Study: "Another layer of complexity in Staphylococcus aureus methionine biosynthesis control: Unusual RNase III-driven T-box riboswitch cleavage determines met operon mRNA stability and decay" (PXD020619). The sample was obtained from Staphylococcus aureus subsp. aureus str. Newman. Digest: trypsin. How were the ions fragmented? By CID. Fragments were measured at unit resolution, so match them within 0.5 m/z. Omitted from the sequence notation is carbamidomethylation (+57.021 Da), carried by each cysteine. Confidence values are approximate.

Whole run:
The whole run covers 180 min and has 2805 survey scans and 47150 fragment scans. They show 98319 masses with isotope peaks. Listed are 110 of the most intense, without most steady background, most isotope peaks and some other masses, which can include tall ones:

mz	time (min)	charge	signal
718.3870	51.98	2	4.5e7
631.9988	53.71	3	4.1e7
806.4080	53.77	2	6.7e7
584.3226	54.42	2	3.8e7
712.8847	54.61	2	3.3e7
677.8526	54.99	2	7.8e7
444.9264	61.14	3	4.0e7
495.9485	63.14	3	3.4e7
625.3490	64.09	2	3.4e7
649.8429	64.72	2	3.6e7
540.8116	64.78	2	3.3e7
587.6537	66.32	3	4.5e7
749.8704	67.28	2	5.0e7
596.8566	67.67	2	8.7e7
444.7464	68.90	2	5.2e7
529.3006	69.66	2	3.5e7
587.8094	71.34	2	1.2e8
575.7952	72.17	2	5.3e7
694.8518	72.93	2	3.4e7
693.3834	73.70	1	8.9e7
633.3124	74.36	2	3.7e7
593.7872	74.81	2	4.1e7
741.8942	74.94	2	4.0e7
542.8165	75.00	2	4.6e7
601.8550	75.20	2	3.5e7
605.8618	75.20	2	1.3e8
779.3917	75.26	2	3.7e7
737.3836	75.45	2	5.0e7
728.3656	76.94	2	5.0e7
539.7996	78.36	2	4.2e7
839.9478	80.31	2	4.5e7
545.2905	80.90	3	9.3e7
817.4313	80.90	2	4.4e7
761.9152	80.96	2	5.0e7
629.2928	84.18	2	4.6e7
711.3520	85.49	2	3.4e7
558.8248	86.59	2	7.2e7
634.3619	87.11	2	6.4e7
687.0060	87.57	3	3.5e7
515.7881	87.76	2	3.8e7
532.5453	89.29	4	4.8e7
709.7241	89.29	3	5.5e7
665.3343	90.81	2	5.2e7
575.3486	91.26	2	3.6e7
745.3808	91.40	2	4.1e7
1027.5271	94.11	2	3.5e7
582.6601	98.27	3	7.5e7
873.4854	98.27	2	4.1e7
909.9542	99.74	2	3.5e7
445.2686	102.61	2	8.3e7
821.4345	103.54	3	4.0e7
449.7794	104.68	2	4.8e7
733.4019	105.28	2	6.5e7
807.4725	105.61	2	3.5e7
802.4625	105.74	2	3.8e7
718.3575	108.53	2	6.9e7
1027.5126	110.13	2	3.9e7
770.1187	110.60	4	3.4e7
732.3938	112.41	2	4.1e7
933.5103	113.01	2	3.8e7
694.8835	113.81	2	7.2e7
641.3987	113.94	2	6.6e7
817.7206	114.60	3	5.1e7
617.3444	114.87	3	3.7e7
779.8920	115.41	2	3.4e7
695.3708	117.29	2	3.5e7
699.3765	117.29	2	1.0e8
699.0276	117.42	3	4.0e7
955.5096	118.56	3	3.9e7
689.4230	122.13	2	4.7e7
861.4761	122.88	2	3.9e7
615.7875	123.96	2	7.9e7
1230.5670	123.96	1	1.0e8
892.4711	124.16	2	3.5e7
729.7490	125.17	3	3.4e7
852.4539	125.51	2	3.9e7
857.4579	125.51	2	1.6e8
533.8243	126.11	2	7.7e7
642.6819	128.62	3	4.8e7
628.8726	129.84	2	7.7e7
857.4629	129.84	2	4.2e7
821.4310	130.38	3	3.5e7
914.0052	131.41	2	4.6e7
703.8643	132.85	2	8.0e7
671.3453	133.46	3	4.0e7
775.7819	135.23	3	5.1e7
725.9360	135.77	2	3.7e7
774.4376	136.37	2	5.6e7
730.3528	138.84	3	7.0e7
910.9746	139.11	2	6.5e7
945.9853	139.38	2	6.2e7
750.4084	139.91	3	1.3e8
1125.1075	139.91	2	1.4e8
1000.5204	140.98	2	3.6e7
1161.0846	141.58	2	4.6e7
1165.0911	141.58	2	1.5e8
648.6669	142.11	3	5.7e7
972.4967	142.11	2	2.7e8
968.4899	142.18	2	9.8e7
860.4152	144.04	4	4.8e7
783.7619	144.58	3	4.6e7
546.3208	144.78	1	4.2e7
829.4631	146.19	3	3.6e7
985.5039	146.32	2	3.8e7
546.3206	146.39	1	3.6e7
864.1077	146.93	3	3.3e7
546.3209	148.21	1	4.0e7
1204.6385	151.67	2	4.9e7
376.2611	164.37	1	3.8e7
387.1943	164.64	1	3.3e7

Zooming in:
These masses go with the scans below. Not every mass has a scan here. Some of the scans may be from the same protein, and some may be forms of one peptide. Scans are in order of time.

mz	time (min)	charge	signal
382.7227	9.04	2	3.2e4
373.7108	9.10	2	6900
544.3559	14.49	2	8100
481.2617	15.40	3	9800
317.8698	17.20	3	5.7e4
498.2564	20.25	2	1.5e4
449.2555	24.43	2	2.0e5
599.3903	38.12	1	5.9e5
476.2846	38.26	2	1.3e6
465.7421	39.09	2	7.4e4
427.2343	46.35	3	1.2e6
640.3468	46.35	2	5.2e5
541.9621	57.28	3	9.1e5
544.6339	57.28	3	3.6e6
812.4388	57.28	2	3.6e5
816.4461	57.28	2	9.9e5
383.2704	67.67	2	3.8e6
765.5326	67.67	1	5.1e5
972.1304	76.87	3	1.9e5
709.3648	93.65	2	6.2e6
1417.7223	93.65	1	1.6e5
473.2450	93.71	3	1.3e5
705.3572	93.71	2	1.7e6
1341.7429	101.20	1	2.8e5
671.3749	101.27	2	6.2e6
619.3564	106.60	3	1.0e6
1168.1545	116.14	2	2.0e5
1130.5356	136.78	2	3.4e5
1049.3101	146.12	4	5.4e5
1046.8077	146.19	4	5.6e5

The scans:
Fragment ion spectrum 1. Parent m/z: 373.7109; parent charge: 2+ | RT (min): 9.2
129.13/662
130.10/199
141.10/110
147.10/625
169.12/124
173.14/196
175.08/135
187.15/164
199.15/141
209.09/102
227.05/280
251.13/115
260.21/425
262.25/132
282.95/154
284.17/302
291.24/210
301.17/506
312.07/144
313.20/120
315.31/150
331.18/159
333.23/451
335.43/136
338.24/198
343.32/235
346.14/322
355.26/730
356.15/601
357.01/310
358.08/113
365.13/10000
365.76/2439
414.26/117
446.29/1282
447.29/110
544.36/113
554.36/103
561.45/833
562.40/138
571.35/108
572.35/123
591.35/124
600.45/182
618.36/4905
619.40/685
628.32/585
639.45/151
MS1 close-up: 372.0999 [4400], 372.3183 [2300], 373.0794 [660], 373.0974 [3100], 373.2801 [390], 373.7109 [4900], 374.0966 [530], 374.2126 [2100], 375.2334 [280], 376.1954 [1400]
Rank 1: KGDLASR (confidence 0.99)
Peaks accounted for: b3-NH3 284.17; b3 301.17; y3 333.23; parent-H2O 2+ 365.13; y4 446.29; y4 M+1 447.29; y5 561.45; y5 M+1 562.40; y6 618.36; y6 M+1 619.40

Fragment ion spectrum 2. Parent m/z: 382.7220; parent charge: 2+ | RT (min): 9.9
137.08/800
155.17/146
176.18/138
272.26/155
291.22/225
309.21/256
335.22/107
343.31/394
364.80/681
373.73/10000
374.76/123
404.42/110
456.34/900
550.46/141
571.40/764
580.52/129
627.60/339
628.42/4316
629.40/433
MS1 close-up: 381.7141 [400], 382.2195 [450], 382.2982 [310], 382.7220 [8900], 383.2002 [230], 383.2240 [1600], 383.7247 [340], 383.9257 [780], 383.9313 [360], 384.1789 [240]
Rank 1: K(+8)GDLASR(+10) (confidence 0.99)
Peaks accounted for: b2-H2O 176.18; y2 272.26; b3-H2O 291.22; b3 309.21; y3 343.31; parent-H2O 2+ 373.73; y4 456.34; y5 571.40; y6 628.42; y6 M+1 629.40

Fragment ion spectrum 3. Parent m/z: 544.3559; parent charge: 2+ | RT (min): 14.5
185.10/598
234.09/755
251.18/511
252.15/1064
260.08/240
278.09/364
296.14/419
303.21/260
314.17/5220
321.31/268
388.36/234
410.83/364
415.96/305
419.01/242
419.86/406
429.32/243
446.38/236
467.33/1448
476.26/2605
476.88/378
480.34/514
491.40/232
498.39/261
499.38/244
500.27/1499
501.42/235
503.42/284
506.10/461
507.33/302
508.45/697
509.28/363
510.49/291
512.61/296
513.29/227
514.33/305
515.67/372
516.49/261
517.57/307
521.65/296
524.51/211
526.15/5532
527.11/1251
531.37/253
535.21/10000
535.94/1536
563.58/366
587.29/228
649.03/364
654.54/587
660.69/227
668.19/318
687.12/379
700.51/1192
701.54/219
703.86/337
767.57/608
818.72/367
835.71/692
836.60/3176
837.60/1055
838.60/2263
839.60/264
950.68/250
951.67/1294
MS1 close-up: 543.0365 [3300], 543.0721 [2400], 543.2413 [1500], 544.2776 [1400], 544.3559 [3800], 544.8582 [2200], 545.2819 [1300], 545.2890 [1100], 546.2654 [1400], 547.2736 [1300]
Rank 1: K(+8)LALEHK(+8)PK(+8) (confidence 0.99)
Peaks accounted for: y2 252.15; b3-H2O 303.21; b3 321.31; y3 388.36; y7 2+ 419.86; b8 2+ or y8-H2O 2+ 467.33; y8 2+ 476.26; y4-NH3 508.45; parent-H2O 2+ 535.21; b5 563.58; y5 654.54; b6 700.51; b6 M+1 701.54; y6 767.57; b7 836.60; b7 M+1 837.60; y7 838.60; y7 M+1 839.60; y8 951.67

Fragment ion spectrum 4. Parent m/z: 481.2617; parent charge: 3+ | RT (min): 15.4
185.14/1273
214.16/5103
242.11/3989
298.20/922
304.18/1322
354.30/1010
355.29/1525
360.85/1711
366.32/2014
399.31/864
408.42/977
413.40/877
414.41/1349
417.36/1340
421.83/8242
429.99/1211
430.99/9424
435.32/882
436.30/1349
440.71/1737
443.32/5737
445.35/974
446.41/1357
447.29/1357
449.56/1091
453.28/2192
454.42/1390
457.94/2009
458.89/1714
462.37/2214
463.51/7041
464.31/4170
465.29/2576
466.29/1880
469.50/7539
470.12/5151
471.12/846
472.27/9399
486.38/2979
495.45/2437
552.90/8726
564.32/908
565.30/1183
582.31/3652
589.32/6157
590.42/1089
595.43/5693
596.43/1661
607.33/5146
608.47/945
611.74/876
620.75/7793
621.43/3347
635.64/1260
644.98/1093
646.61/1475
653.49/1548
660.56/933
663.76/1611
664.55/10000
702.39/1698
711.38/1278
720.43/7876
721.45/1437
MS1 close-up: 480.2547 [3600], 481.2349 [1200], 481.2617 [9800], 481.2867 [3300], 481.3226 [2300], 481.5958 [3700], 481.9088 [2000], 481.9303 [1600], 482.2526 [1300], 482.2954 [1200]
Rank 1: NSK(+8)DEEK(+8)LQQAK(+8) (confidence 0.99)
Peaks accounted for: b2-NH3 185.14; y3 354.30; y6 2+ 366.32; y7 2+ 430.99; b4 453.28; y8 2+ 495.45; y9 2+ 552.90; b5-H2O 564.32; b5-NH3 565.30; b5 582.31; y5 595.43; y5 M+1 596.43; y10 2+ 620.75; y11 2+ 664.55; b6 711.38

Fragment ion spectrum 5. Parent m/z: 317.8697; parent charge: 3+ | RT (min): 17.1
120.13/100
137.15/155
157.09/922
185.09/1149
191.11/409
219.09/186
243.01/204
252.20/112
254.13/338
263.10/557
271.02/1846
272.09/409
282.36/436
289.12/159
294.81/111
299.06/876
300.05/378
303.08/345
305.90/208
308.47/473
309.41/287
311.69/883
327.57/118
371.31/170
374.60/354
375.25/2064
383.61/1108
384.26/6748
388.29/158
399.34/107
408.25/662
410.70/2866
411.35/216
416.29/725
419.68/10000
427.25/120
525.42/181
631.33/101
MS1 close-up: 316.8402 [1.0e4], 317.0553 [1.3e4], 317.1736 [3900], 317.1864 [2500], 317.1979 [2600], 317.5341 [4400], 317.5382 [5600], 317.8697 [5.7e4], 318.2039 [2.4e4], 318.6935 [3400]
Rank 1: LALEHK(+8)PK(+8) (confidence 0.99)
Peaks accounted for: a2 157.09; b2 185.09; y4 2+ 263.10; y6-H2O 2+ 375.25; y6 2+ 384.26; y7-H2O 2+ 410.70; y7 2+ 419.68

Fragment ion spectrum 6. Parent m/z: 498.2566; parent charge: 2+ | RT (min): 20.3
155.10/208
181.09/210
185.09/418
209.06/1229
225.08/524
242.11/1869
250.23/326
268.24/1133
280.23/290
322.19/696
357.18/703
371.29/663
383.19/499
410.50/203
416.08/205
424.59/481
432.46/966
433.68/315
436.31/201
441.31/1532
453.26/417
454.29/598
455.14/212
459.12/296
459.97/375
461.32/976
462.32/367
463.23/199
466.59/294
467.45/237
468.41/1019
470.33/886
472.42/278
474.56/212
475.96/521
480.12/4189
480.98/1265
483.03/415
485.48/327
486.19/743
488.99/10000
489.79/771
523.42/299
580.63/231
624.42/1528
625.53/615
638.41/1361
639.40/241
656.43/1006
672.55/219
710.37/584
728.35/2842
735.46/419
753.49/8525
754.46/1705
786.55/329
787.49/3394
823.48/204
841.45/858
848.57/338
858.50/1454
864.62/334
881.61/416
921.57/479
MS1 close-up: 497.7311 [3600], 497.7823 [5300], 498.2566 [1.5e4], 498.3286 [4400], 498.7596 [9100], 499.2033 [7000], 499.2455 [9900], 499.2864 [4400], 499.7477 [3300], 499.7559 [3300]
Rank 1: HAMGTTEIK(+8) (confidence 0.98)
Peaks accounted for: y1 155.10; a2 181.09; b2 209.06; y2 268.24; b3-H2O 322.19; parent-H2O 2+ 488.99; y6-H2O 638.41; y6 656.43; b7-H2O 710.37; b7 728.35; y7 787.49; b8-H2O 823.48; b8 841.45; y8 858.50

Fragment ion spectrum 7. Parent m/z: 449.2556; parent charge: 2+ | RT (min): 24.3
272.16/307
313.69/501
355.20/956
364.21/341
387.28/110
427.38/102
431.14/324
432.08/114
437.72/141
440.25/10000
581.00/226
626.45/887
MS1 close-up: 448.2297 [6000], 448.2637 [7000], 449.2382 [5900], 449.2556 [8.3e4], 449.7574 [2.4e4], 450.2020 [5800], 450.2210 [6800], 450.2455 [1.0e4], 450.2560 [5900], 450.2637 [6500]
Rank 1: LGTPAATTR(+10) (confidence 0.99)
Peaks accounted for: b3 272.16; y6 2+ 313.69; y7-H2O 2+ 355.20; y7 2+ 364.21; y3 387.28; y6 626.45

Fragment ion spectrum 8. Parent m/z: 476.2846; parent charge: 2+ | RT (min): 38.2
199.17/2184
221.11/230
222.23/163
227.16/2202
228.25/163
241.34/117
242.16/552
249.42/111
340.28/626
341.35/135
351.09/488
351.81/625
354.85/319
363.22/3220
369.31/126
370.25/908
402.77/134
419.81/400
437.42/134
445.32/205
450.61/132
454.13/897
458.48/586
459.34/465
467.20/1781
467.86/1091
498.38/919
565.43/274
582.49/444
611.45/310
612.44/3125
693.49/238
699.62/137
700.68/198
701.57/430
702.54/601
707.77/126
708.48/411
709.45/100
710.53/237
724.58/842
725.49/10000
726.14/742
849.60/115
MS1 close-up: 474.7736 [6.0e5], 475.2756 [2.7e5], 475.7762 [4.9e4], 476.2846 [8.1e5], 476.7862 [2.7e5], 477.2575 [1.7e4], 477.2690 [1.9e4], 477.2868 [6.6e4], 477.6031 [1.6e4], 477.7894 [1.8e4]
Rank 1: LILNQQGR(+10) (confidence 0.99)
Peaks accounted for: a2 199.17; b2 227.16; y2 242.16; b3 340.28; y6 2+ 363.22; y3 370.25; y7 2+ 419.81; b4 454.13; parent-H2O 2+ 467.20; y4 498.38; b5-NH3 565.43; b5 582.49; y5 612.44; b6-NH3 693.49; y6-NH3 708.48; y6-NH3 M+1 709.45; b6 710.53; y6 725.49

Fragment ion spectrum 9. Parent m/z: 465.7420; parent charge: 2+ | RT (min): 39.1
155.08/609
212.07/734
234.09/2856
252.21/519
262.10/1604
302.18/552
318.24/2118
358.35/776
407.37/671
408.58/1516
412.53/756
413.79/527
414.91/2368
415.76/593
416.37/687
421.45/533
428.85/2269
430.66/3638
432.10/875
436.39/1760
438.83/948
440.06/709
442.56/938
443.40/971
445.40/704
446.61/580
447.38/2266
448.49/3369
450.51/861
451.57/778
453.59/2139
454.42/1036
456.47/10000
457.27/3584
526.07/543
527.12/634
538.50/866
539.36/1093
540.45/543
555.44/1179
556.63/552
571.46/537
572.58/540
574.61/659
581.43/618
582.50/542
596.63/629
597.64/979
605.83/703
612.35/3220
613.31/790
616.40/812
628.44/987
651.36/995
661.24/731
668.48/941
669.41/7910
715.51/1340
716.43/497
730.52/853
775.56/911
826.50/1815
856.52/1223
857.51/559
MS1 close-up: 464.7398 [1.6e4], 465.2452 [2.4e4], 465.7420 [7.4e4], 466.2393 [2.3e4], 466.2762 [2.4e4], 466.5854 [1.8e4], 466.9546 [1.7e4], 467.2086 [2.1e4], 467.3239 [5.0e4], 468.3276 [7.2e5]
Rank 1: NFNETIGK(+8) (confidence 0.98)
Peaks accounted for: y1 155.08; y2 212.07; a2 234.09; b2 262.10; b3-H2O 358.35; parent-H2O 2+ 456.47; y5 555.44; y5 M+1 556.63; y6-H2O 651.36; y6 669.41

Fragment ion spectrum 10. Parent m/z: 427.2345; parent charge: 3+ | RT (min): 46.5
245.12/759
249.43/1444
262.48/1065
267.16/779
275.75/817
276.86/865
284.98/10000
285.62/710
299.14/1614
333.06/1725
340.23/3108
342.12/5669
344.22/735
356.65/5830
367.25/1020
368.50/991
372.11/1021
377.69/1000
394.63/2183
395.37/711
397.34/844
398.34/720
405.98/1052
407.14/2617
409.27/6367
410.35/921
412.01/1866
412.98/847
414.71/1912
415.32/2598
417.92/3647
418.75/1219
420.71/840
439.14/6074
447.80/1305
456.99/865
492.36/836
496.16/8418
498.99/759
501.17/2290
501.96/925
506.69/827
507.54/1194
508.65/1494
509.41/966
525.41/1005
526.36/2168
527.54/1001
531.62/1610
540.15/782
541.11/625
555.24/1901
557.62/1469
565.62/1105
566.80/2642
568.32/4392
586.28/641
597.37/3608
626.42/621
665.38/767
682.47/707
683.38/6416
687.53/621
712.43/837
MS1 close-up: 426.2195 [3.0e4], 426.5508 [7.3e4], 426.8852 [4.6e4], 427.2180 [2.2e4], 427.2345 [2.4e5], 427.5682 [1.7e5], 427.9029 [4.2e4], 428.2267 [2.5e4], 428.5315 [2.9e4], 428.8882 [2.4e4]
Rank 1: FK(+8)EIADEVNAK(+8) (confidence 0.99)
Peaks accounted for: b2-NH3 267.16; y5 2+ 284.98; b5 2+ 299.14; y3 340.23; y6 2+ 342.12; b6 2+ 356.65; y7 2+ 377.69; y4 439.14; y9 2+ 498.99; b4 526.36; b4 M+1 527.54; y10 2+ 566.80; y5 568.32; b5 597.37; y6-H2O 665.38; y6 683.38; b6 712.43

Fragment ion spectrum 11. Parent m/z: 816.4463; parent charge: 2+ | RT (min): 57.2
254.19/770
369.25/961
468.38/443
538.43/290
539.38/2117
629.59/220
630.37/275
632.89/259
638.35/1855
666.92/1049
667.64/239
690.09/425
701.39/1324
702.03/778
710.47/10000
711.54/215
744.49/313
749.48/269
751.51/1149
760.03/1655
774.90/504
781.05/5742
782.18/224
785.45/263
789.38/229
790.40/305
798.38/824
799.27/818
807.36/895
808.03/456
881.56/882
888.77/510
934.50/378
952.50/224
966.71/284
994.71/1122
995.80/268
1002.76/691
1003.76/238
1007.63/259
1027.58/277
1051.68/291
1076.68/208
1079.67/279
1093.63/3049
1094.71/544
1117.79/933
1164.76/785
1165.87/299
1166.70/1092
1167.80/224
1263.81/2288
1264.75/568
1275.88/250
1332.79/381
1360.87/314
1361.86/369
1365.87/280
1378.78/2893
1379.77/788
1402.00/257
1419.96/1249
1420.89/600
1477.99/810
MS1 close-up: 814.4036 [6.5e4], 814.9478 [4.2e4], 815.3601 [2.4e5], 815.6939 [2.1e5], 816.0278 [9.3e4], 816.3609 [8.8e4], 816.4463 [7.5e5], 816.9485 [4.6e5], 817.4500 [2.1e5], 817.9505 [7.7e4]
Rank 1: IVSGGTDNHLVAVDVK(+8) (confidence 0.99)
Peaks accounted for: y2 254.19; y3 369.25; y4 468.38; y5 539.38; b7 630.37; y6 638.35; y13 2+ 666.92; y14-H2O 2+ 701.39; y14 2+ 710.47; b8 744.49; y7 751.51; y15 2+ 760.03; parent-H2O 2+ 807.36; b9 881.56; y8 888.77; b10 994.71; b10 M+1 995.80; y9 1002.76; y9 M+1 1003.76; b11-NH3 1076.68; b11 1093.63; b11 M+1 1094.71; y10 1117.79; b12 1164.76; b12 M+1 1165.87; b13 1263.81; b13 M+1 1264.75; y12 1275.88; y13 1332.79; b14-H2O 1360.87; b14-NH3 1361.86; b14 1378.78; b14 M+1 1379.77; y14 1419.96; y14 M+1 1420.89; b15 1477.99

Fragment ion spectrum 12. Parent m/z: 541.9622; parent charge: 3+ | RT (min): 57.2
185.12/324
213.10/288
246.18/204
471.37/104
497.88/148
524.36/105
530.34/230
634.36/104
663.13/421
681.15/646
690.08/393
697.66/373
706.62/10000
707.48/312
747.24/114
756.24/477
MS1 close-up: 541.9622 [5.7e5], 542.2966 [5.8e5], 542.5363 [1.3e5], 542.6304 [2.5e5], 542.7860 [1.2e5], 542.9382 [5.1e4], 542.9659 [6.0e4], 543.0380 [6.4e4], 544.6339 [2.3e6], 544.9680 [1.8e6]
Compared with scan 11, this peptide measures about 8.01 Da lighter. Moved by the same mass, divided by the ion's charge: scan 11's y2 to 246.18, y13 2+ to 663.13, y14 2+ to 706.62, y15 2+ to 756.24.
Rank 1: IVSGGTDNHLVAVDVK (confidence 0.90)
Peaks accounted for: a2 185.12; b2 213.10; y2 246.18; y13 2+ 663.13; b14 2+ 690.08; y14 2+ 706.62; y15 2+ 756.24

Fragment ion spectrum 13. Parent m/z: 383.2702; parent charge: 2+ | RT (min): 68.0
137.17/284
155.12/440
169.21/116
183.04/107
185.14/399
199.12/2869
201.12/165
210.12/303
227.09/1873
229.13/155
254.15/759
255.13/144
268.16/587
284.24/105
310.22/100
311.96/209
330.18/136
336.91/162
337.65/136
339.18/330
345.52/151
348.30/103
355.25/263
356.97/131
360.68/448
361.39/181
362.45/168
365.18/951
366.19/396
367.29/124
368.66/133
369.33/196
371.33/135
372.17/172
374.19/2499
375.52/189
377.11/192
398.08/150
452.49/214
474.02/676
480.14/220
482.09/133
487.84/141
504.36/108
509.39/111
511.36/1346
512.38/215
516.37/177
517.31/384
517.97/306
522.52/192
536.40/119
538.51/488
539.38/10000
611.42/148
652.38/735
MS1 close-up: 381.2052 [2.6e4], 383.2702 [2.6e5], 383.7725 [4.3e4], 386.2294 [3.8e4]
Rank 1: IISLALK(+8) (confidence 0.98)
Peaks accounted for: y1-H2O 137.17; y1 155.12; a2 199.12; b2-NH3 210.12; b2 227.09; y2 268.16; y3 339.18; parent-H2O 2+ 374.19; y5 539.38; y6 652.38

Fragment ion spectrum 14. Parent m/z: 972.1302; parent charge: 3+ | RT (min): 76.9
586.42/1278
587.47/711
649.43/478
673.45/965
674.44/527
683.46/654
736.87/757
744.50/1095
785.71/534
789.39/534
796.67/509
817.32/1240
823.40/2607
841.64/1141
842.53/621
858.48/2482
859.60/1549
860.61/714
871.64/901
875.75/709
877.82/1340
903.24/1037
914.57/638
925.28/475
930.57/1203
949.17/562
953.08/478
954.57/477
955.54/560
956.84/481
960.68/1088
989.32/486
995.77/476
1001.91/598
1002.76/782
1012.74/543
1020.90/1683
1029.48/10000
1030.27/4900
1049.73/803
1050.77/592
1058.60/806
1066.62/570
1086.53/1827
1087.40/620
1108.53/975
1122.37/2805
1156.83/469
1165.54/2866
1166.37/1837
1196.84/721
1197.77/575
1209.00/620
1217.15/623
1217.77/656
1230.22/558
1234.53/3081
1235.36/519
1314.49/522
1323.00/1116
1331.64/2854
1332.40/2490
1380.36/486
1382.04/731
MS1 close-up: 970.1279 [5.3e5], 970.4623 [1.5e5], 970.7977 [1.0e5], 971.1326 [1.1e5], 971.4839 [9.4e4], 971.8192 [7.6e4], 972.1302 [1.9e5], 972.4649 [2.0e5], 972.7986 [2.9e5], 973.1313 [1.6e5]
Rank 1: GVEYHSANPPLYDSSTFHQTSLGGDVK(+8) (confidence 0.90)
Peaks accounted for: b5 586.42; y12 2+ 649.43; b6 673.45; b6 M+1 674.44; y7 683.46; b7 744.50; b8 858.48; b8 M+1 859.60; y16 2+ 875.75; b9 955.54; y19 2+ 1029.48; y10 1049.73; y10 M+1 1050.77; y20 2+ 1086.53; y11 1196.84; y11 M+1 1197.77

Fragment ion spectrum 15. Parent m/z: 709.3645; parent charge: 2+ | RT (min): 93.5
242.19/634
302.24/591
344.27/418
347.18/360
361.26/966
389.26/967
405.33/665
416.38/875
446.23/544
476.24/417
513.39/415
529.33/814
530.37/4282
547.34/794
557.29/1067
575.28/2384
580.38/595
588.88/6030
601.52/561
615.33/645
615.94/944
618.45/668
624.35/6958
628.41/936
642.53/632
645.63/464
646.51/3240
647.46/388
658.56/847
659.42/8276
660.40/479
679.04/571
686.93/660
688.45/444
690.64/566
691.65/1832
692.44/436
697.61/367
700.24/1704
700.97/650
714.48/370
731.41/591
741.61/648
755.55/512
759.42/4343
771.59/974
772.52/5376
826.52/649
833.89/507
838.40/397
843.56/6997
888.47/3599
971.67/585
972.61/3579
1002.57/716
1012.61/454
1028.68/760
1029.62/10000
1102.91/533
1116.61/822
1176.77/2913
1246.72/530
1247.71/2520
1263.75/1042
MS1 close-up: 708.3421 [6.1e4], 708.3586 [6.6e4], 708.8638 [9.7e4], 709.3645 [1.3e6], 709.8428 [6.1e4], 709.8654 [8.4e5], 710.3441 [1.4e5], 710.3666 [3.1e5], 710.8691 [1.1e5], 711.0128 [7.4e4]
Rank 1: AVAFGEALENNFK(+8) (confidence 0.99)
Peaks accounted for: b3 242.19; y2 302.24; a4 361.26; b4 389.26; y3 416.38; b5 446.23; y4-NH3 513.39; y4 530.37; a6 547.34; b6-H2O 557.29; b6 575.28; y10 2+ 588.88; a7 618.45; y11 2+ 624.35; b7-H2O 628.41; b7 646.51; b7 M+1 647.46; y5 659.42; y5 M+1 660.40; parent-H2O 2+ 700.24; b8-H2O 741.61; y6-NH3 755.55; b8 759.42; y6 772.52; y7-NH3 826.52; y7 843.56; b9 888.47; y8 972.61; b10 1002.57; y9-NH3 1012.61; y9 1029.62; b11 1116.61; y10 1176.77; b12-NH3 1246.72; y11 1247.71; b12 1263.75

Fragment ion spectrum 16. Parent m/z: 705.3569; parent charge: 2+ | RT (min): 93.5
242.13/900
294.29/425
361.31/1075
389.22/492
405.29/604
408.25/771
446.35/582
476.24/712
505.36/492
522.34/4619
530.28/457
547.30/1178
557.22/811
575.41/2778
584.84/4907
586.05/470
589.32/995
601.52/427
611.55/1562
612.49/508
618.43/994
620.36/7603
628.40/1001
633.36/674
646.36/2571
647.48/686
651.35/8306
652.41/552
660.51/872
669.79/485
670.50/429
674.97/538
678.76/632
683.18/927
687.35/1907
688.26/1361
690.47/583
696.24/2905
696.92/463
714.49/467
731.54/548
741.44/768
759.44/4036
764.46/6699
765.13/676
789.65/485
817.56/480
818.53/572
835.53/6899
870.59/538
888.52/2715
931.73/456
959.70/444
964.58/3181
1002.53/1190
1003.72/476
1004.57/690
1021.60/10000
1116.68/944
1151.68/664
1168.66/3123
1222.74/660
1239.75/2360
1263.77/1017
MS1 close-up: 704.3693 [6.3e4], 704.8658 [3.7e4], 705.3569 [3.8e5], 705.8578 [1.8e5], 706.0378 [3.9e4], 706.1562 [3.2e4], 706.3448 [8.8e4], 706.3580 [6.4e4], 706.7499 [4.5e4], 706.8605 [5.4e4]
Against scan 15, the neutral mass is about 8.02 Da lighter. The peaks in common include scan 15's b5, b6, b7, b8, b9, b10, b11 and b12. Moved by the same mass: that scan's y2 to 294.29, y3 to 408.25, y4 to 522.34, y5 to 651.35, y6 to 764.46.
Rank 1: AVAFGEALENNFK (confidence 0.99)
Peaks accounted for: b3 242.13; y2 294.29; a4 361.31; b4 389.22; y3 408.25; b5 446.35; y4-NH3 505.36; y4 522.34; b6 575.41; y10 2+ 584.84; y11-H2O 2+ 611.55; a7 618.43; y11 2+ 620.36; b7-H2O 628.40; y5-H2O 633.36; b7 646.36; b7 M+1 647.48; y5 651.35; y5 M+1 652.41; parent-H2O 2+ 696.24; a8 731.54; b8-H2O 741.44; b8 759.44; y6 764.46; y7-H2O 817.56; y7-NH3 818.53; y7 835.53; b9-H2O 870.59; b9 888.52; y8 964.58; b10 1002.53; b10 M+1 1003.72; y9-NH3 1004.57; y9 1021.60; b11 1116.68; y10-NH3 1151.68; y10 1168.66; y11-NH3 1222.74; y11 1239.75; b12 1263.77

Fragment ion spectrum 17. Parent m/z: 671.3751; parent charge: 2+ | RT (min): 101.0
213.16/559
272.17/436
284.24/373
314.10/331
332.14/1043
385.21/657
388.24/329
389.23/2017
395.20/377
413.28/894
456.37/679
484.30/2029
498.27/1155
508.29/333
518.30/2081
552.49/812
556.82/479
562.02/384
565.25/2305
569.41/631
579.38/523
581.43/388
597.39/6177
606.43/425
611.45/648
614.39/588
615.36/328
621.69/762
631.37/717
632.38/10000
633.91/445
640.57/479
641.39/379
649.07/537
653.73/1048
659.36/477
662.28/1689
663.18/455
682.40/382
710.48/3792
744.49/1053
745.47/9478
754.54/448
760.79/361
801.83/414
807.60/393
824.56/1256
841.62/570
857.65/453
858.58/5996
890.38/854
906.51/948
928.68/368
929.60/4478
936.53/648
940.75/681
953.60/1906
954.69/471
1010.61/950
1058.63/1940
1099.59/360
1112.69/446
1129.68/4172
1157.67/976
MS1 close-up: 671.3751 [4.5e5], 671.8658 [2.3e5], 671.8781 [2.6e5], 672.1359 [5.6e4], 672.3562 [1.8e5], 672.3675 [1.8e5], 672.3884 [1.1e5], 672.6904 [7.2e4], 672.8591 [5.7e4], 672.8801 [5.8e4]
Rank 1: VLAEALINEGFR(+10) (confidence 0.99)
Peaks accounted for: b2 213.16; b3 284.24; y2 332.14; a4 385.21; y3 389.23; b4-H2O 395.20; b4 413.28; a5 456.37; b5 484.30; y4 518.30; y10 2+ 565.25; a6 569.41; b6-H2O 579.38; b6 597.39; y5-H2O 614.39; y5 632.38; parent-H2O 2+ 662.28; b7 710.48; y6 745.47; b8-NH3 807.60; b8 824.56; y7 858.58; y8 929.60; b9-NH3 936.53; b9 953.60; b9 M+1 954.69; b10 1010.61; y9 1058.63; y10-NH3 1112.69; y10 1129.68; b11 1157.67

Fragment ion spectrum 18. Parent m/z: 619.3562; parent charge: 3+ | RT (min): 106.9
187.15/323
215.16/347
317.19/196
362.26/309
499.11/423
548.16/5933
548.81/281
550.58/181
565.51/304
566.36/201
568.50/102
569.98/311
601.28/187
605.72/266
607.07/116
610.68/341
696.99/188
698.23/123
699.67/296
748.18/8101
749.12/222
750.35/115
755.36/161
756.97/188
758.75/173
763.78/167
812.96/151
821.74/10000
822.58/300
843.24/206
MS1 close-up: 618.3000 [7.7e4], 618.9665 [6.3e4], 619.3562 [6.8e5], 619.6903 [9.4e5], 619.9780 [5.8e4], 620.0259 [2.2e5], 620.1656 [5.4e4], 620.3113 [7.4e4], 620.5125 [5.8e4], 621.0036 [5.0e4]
Rank 1: TIFPGIQGGPLEHVIAAK(+8) (confidence 0.60)
Peaks accounted for: a2 187.15; b2 215.16; b3 362.26; y15 3+ 499.11; y16 3+ 548.16; y14 2+ 699.67; y15 2+ 748.18; y16 2+ 821.74

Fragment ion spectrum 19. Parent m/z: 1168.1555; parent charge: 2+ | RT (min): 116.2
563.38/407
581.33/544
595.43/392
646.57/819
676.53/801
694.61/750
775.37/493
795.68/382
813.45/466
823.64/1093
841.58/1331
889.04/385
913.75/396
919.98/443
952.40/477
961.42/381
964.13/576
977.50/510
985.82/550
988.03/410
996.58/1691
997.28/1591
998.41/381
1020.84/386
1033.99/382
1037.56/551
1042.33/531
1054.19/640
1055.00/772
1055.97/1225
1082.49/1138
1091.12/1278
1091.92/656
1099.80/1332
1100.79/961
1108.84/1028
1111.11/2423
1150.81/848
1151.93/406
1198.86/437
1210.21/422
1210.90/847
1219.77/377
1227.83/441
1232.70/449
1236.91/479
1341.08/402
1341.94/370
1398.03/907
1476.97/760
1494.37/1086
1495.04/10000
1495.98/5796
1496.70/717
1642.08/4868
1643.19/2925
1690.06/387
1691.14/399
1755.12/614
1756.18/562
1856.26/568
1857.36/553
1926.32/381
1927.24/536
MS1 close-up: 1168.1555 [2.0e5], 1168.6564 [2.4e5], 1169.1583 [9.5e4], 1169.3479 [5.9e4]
Rank 1: DIDK(+8)TIFPGIQGGPLEHVIAAK(+8) (confidence 0.99)
Peaks accounted for: b5-H2O 563.38; b5 581.33; y6 646.57; b6-H2O 676.53; b6 694.61; b7-H2O 823.64; b7 841.58; y9 985.82; y19 2+ 996.58; y20 2+ 1054.19; b20 2+ 1055.97; y11 1099.80; y11 M+1 1100.79; b10 1108.84; y21 2+ 1111.11; y12-NH3 1210.90; b11-NH3 1219.77; y12 1227.83; b11 1236.91; y13 1341.08; y13 M+1 1341.94; y14 1398.03; y15-H2O 1476.97; y15 1495.04; y15 M+1 1495.98; y16 1642.08; y16 M+1 1643.19; b16 1690.06; b16 M+1 1691.14; y17 1755.12; y17 M+1 1756.18; y18 1856.26; y18 M+1 1857.36; b18 1926.32; b18 M+1 1927.24

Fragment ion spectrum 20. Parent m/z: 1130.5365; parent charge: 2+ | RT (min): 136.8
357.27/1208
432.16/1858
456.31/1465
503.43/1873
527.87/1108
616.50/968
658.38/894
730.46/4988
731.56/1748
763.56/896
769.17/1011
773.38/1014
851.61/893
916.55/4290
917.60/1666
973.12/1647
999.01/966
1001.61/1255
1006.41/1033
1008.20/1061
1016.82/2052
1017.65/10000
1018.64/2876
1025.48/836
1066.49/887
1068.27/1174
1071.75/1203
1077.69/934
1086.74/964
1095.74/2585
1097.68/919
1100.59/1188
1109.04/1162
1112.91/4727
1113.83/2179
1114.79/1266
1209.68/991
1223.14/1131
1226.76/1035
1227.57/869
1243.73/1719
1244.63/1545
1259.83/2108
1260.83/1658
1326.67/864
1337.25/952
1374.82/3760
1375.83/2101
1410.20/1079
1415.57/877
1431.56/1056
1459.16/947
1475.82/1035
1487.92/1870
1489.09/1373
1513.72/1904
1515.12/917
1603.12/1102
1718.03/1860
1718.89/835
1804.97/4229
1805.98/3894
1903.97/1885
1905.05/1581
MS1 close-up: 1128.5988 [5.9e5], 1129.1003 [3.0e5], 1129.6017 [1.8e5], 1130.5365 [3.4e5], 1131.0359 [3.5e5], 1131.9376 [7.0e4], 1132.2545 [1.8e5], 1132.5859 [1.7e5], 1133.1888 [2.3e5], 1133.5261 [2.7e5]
Rank 1: NNQVSDDLDEITWNLAGGYK(+8) (confidence 0.99)
Peaks accounted for: b3 357.27; y4 432.16; b4 456.31; y5 503.43; y6 616.50; b6 658.38; y7 730.46; y7 M+1 731.56; b7 773.38; y8 916.55; y8 M+1 917.60; b9 1001.61; y18 2+ 1016.82; y9 1017.65; y9 M+1 1018.64; b11-NH3 1226.76; b11-NH3 M+1 1227.57; b11 1243.73; b11 M+1 1244.63; y11 1259.83; y11 M+1 1260.83; b12-H2O 1326.67; y12 1374.82; y12 M+1 1375.83; y13 1487.92; y13 M+1 1489.09; b13-NH3 1513.72; y14 1603.12; y15 1718.03; y15 M+1 1718.89; y16 1804.97; y16 M+1 1805.98; y17 1903.97; y17 M+1 1905.05

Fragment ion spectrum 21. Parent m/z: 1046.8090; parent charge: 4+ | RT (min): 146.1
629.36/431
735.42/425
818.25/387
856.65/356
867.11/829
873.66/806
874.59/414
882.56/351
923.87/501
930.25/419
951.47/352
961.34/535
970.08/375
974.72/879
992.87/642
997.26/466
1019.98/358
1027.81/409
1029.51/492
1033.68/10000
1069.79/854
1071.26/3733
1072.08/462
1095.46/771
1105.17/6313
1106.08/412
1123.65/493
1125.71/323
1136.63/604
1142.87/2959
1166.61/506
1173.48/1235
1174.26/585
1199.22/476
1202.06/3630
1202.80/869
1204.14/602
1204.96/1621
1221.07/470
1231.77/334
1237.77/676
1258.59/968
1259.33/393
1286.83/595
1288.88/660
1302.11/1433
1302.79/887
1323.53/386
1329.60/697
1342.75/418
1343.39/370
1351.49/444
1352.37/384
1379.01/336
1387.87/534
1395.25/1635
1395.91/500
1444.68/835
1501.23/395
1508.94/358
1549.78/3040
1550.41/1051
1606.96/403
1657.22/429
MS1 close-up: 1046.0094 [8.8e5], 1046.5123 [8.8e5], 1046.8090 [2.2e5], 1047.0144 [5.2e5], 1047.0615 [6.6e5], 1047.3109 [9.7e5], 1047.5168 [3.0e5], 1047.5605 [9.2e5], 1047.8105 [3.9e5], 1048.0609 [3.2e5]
Rank 1: AQQFVDALTLPLVSVSLGGVETILSHPATMSHAALPEEVR (confidence 0.90)
Peaks accounted for: y5 629.36; y16 2+ 867.11; b8 873.66; b8 M+1 874.59; b9 974.72; y30 3+ 1033.68; y31 3+ 1071.26; b11-H2O 1166.61; y22 2+ 1173.48; y23 2+ 1202.06; y24 2+ 1258.59; y25 2+ 1302.11; y26 2+ 1351.49; y28 2+ 1444.68; y14 1508.94; y30 2+ 1549.78

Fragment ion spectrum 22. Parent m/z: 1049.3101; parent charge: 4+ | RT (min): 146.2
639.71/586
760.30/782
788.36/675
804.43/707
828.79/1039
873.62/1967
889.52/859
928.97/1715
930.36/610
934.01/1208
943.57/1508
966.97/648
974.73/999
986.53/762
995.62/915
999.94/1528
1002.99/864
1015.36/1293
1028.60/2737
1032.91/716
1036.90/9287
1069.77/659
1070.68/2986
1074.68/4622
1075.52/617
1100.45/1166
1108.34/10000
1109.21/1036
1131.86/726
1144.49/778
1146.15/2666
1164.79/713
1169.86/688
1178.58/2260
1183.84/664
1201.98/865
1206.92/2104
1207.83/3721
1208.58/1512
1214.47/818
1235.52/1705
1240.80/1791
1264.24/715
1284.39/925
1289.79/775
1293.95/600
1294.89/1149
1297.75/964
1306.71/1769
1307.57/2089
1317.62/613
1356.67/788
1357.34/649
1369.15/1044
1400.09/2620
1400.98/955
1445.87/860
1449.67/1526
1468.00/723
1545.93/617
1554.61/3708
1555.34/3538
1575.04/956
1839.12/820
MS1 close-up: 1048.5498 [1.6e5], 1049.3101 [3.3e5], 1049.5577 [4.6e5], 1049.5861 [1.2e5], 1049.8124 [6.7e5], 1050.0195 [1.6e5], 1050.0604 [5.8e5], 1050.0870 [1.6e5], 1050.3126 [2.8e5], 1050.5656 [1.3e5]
Compared with scan 21, this peptide measures about 10.00 Da heavier. The peaks in common include scan 21's b8 and b9. Shifted by that mass, divided by the ion's charge: scan 21's y22 2+ to 1178.58, y23 2+ to 1206.92, y25 2+ to 1306.71, y26 2+ to 1356.67, y28 2+ to 1449.67.
Rank 1: AQQFVDALTLPLVSVSLGGVETILSHPATMSHAALPEEVR(+10) (confidence 0.90)
Peaks accounted for: b7 760.30; b8 873.62; b9 974.73; y30 3+ 1036.90; b10-NH3 1070.68; y31 3+ 1074.68; y20 2+ or y10-H2O 1100.45; y32 3+ 1108.34; y22 2+ 1178.58; y23 2+ 1206.92; y35 3+ 1207.83; y36 3+ 1240.80; y37 3+ 1289.79; b12 1297.75; y25 2+ 1306.71; y26 2+ 1356.67; y27 2+ 1400.09; y28 2+ 1449.67; y30 2+ 1554.61

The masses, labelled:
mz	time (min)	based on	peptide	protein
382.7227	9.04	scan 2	K(+8)GDLASR(+10)	rplQ
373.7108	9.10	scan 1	KGDLASR	rplQ
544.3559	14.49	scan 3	K(+8)LALEHK(+8)PK(+8)	glyA
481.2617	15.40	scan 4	NSK(+8)DEEK(+8)LQQAK(+8)	glyA
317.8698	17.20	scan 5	LALEHK(+8)PK(+8)	glyA
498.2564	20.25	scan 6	HAMGTTEIK(+8)	sirA
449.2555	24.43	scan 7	LGTPAATTR(+10)	glyA
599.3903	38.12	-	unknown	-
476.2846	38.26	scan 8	LILNQQGR(+10)	SAV2171
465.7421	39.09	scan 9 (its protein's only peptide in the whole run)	NFNETIGK(+8)	Uncharacterized protein (A0A0H3KIH3) (rests on one peptide)
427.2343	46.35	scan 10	FK(+8)EIADEVNAK(+8)	glyA
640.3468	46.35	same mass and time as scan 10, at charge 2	FK(+8)EIADEVNAK(+8)	glyA
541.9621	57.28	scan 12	IVSGGTDNHLVAVDVK	glyA
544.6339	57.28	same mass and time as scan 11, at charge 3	IVSGGTDNHLVAVDVK(+8)	glyA
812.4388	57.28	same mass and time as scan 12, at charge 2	IVSGGTDNHLVAVDVK	glyA
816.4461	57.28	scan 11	IVSGGTDNHLVAVDVK(+8)	glyA
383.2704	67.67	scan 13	IISLALK(+8)	glyA (or a close relative)
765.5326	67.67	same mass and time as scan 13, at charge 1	IISLALK(+8)	glyA (or a close relative)
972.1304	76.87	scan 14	GVEYHSANPPLYDSSTFHQTSLGGDVK(+8)	metC
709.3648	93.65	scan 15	AVAFGEALENNFK(+8)	glyA
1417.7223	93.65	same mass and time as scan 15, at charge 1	AVAFGEALENNFK(+8)	glyA
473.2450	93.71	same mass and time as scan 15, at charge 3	AVAFGEALENNFK(+8)	glyA
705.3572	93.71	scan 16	AVAFGEALENNFK	glyA
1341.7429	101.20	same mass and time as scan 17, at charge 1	VLAEALINEGFR(+10)	glyA
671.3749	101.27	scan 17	VLAEALINEGFR(+10)	glyA
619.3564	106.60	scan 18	TIFPGIQGGPLEHVIAAK(+8) (uncertain)	glyA, if the peptide is right
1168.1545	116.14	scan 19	DIDK(+8)TIFPGIQGGPLEHVIAAK(+8)	glyA
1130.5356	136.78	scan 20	NNQVSDDLDEITWNLAGGYK(+8)	sirA
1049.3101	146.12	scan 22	AQQFVDALTLPLVSVSLGGVETILSHPATMSHAALPEEVR(+10)	metC
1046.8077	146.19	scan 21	AQQFVDALTLPLVSVSLGGVETILSHPATMSHAALPEEVR	metC

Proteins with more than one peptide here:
- Scans 3, 4, 5, 7, 10, 11, 12, 13, 15, 16, 17 and 19: 10 peptides of Serine hydroxymethyltransferase (glyA, A6QIV7). These scans cover residues 157-165, 183-193, 245-279, 291-318, 359-367 and 380-398 of its 412 residues. 1 of the peptides could also come from a close relative. Scan 18 may belong here too.
- Scans 6 and 20: 2 peptides of Siderophore compound ABC transporter binding protein (sirA, A0A0H3K629). These scans cover residues 42-50 and 291-310 of its 330 residues.
- Scans 14, 21 and 22: 2 peptides of cysteine-S-conjugate beta-lyase (metC, A0A114BCS3). These scans cover residues 16-42 and 303-342 of its 386 residues.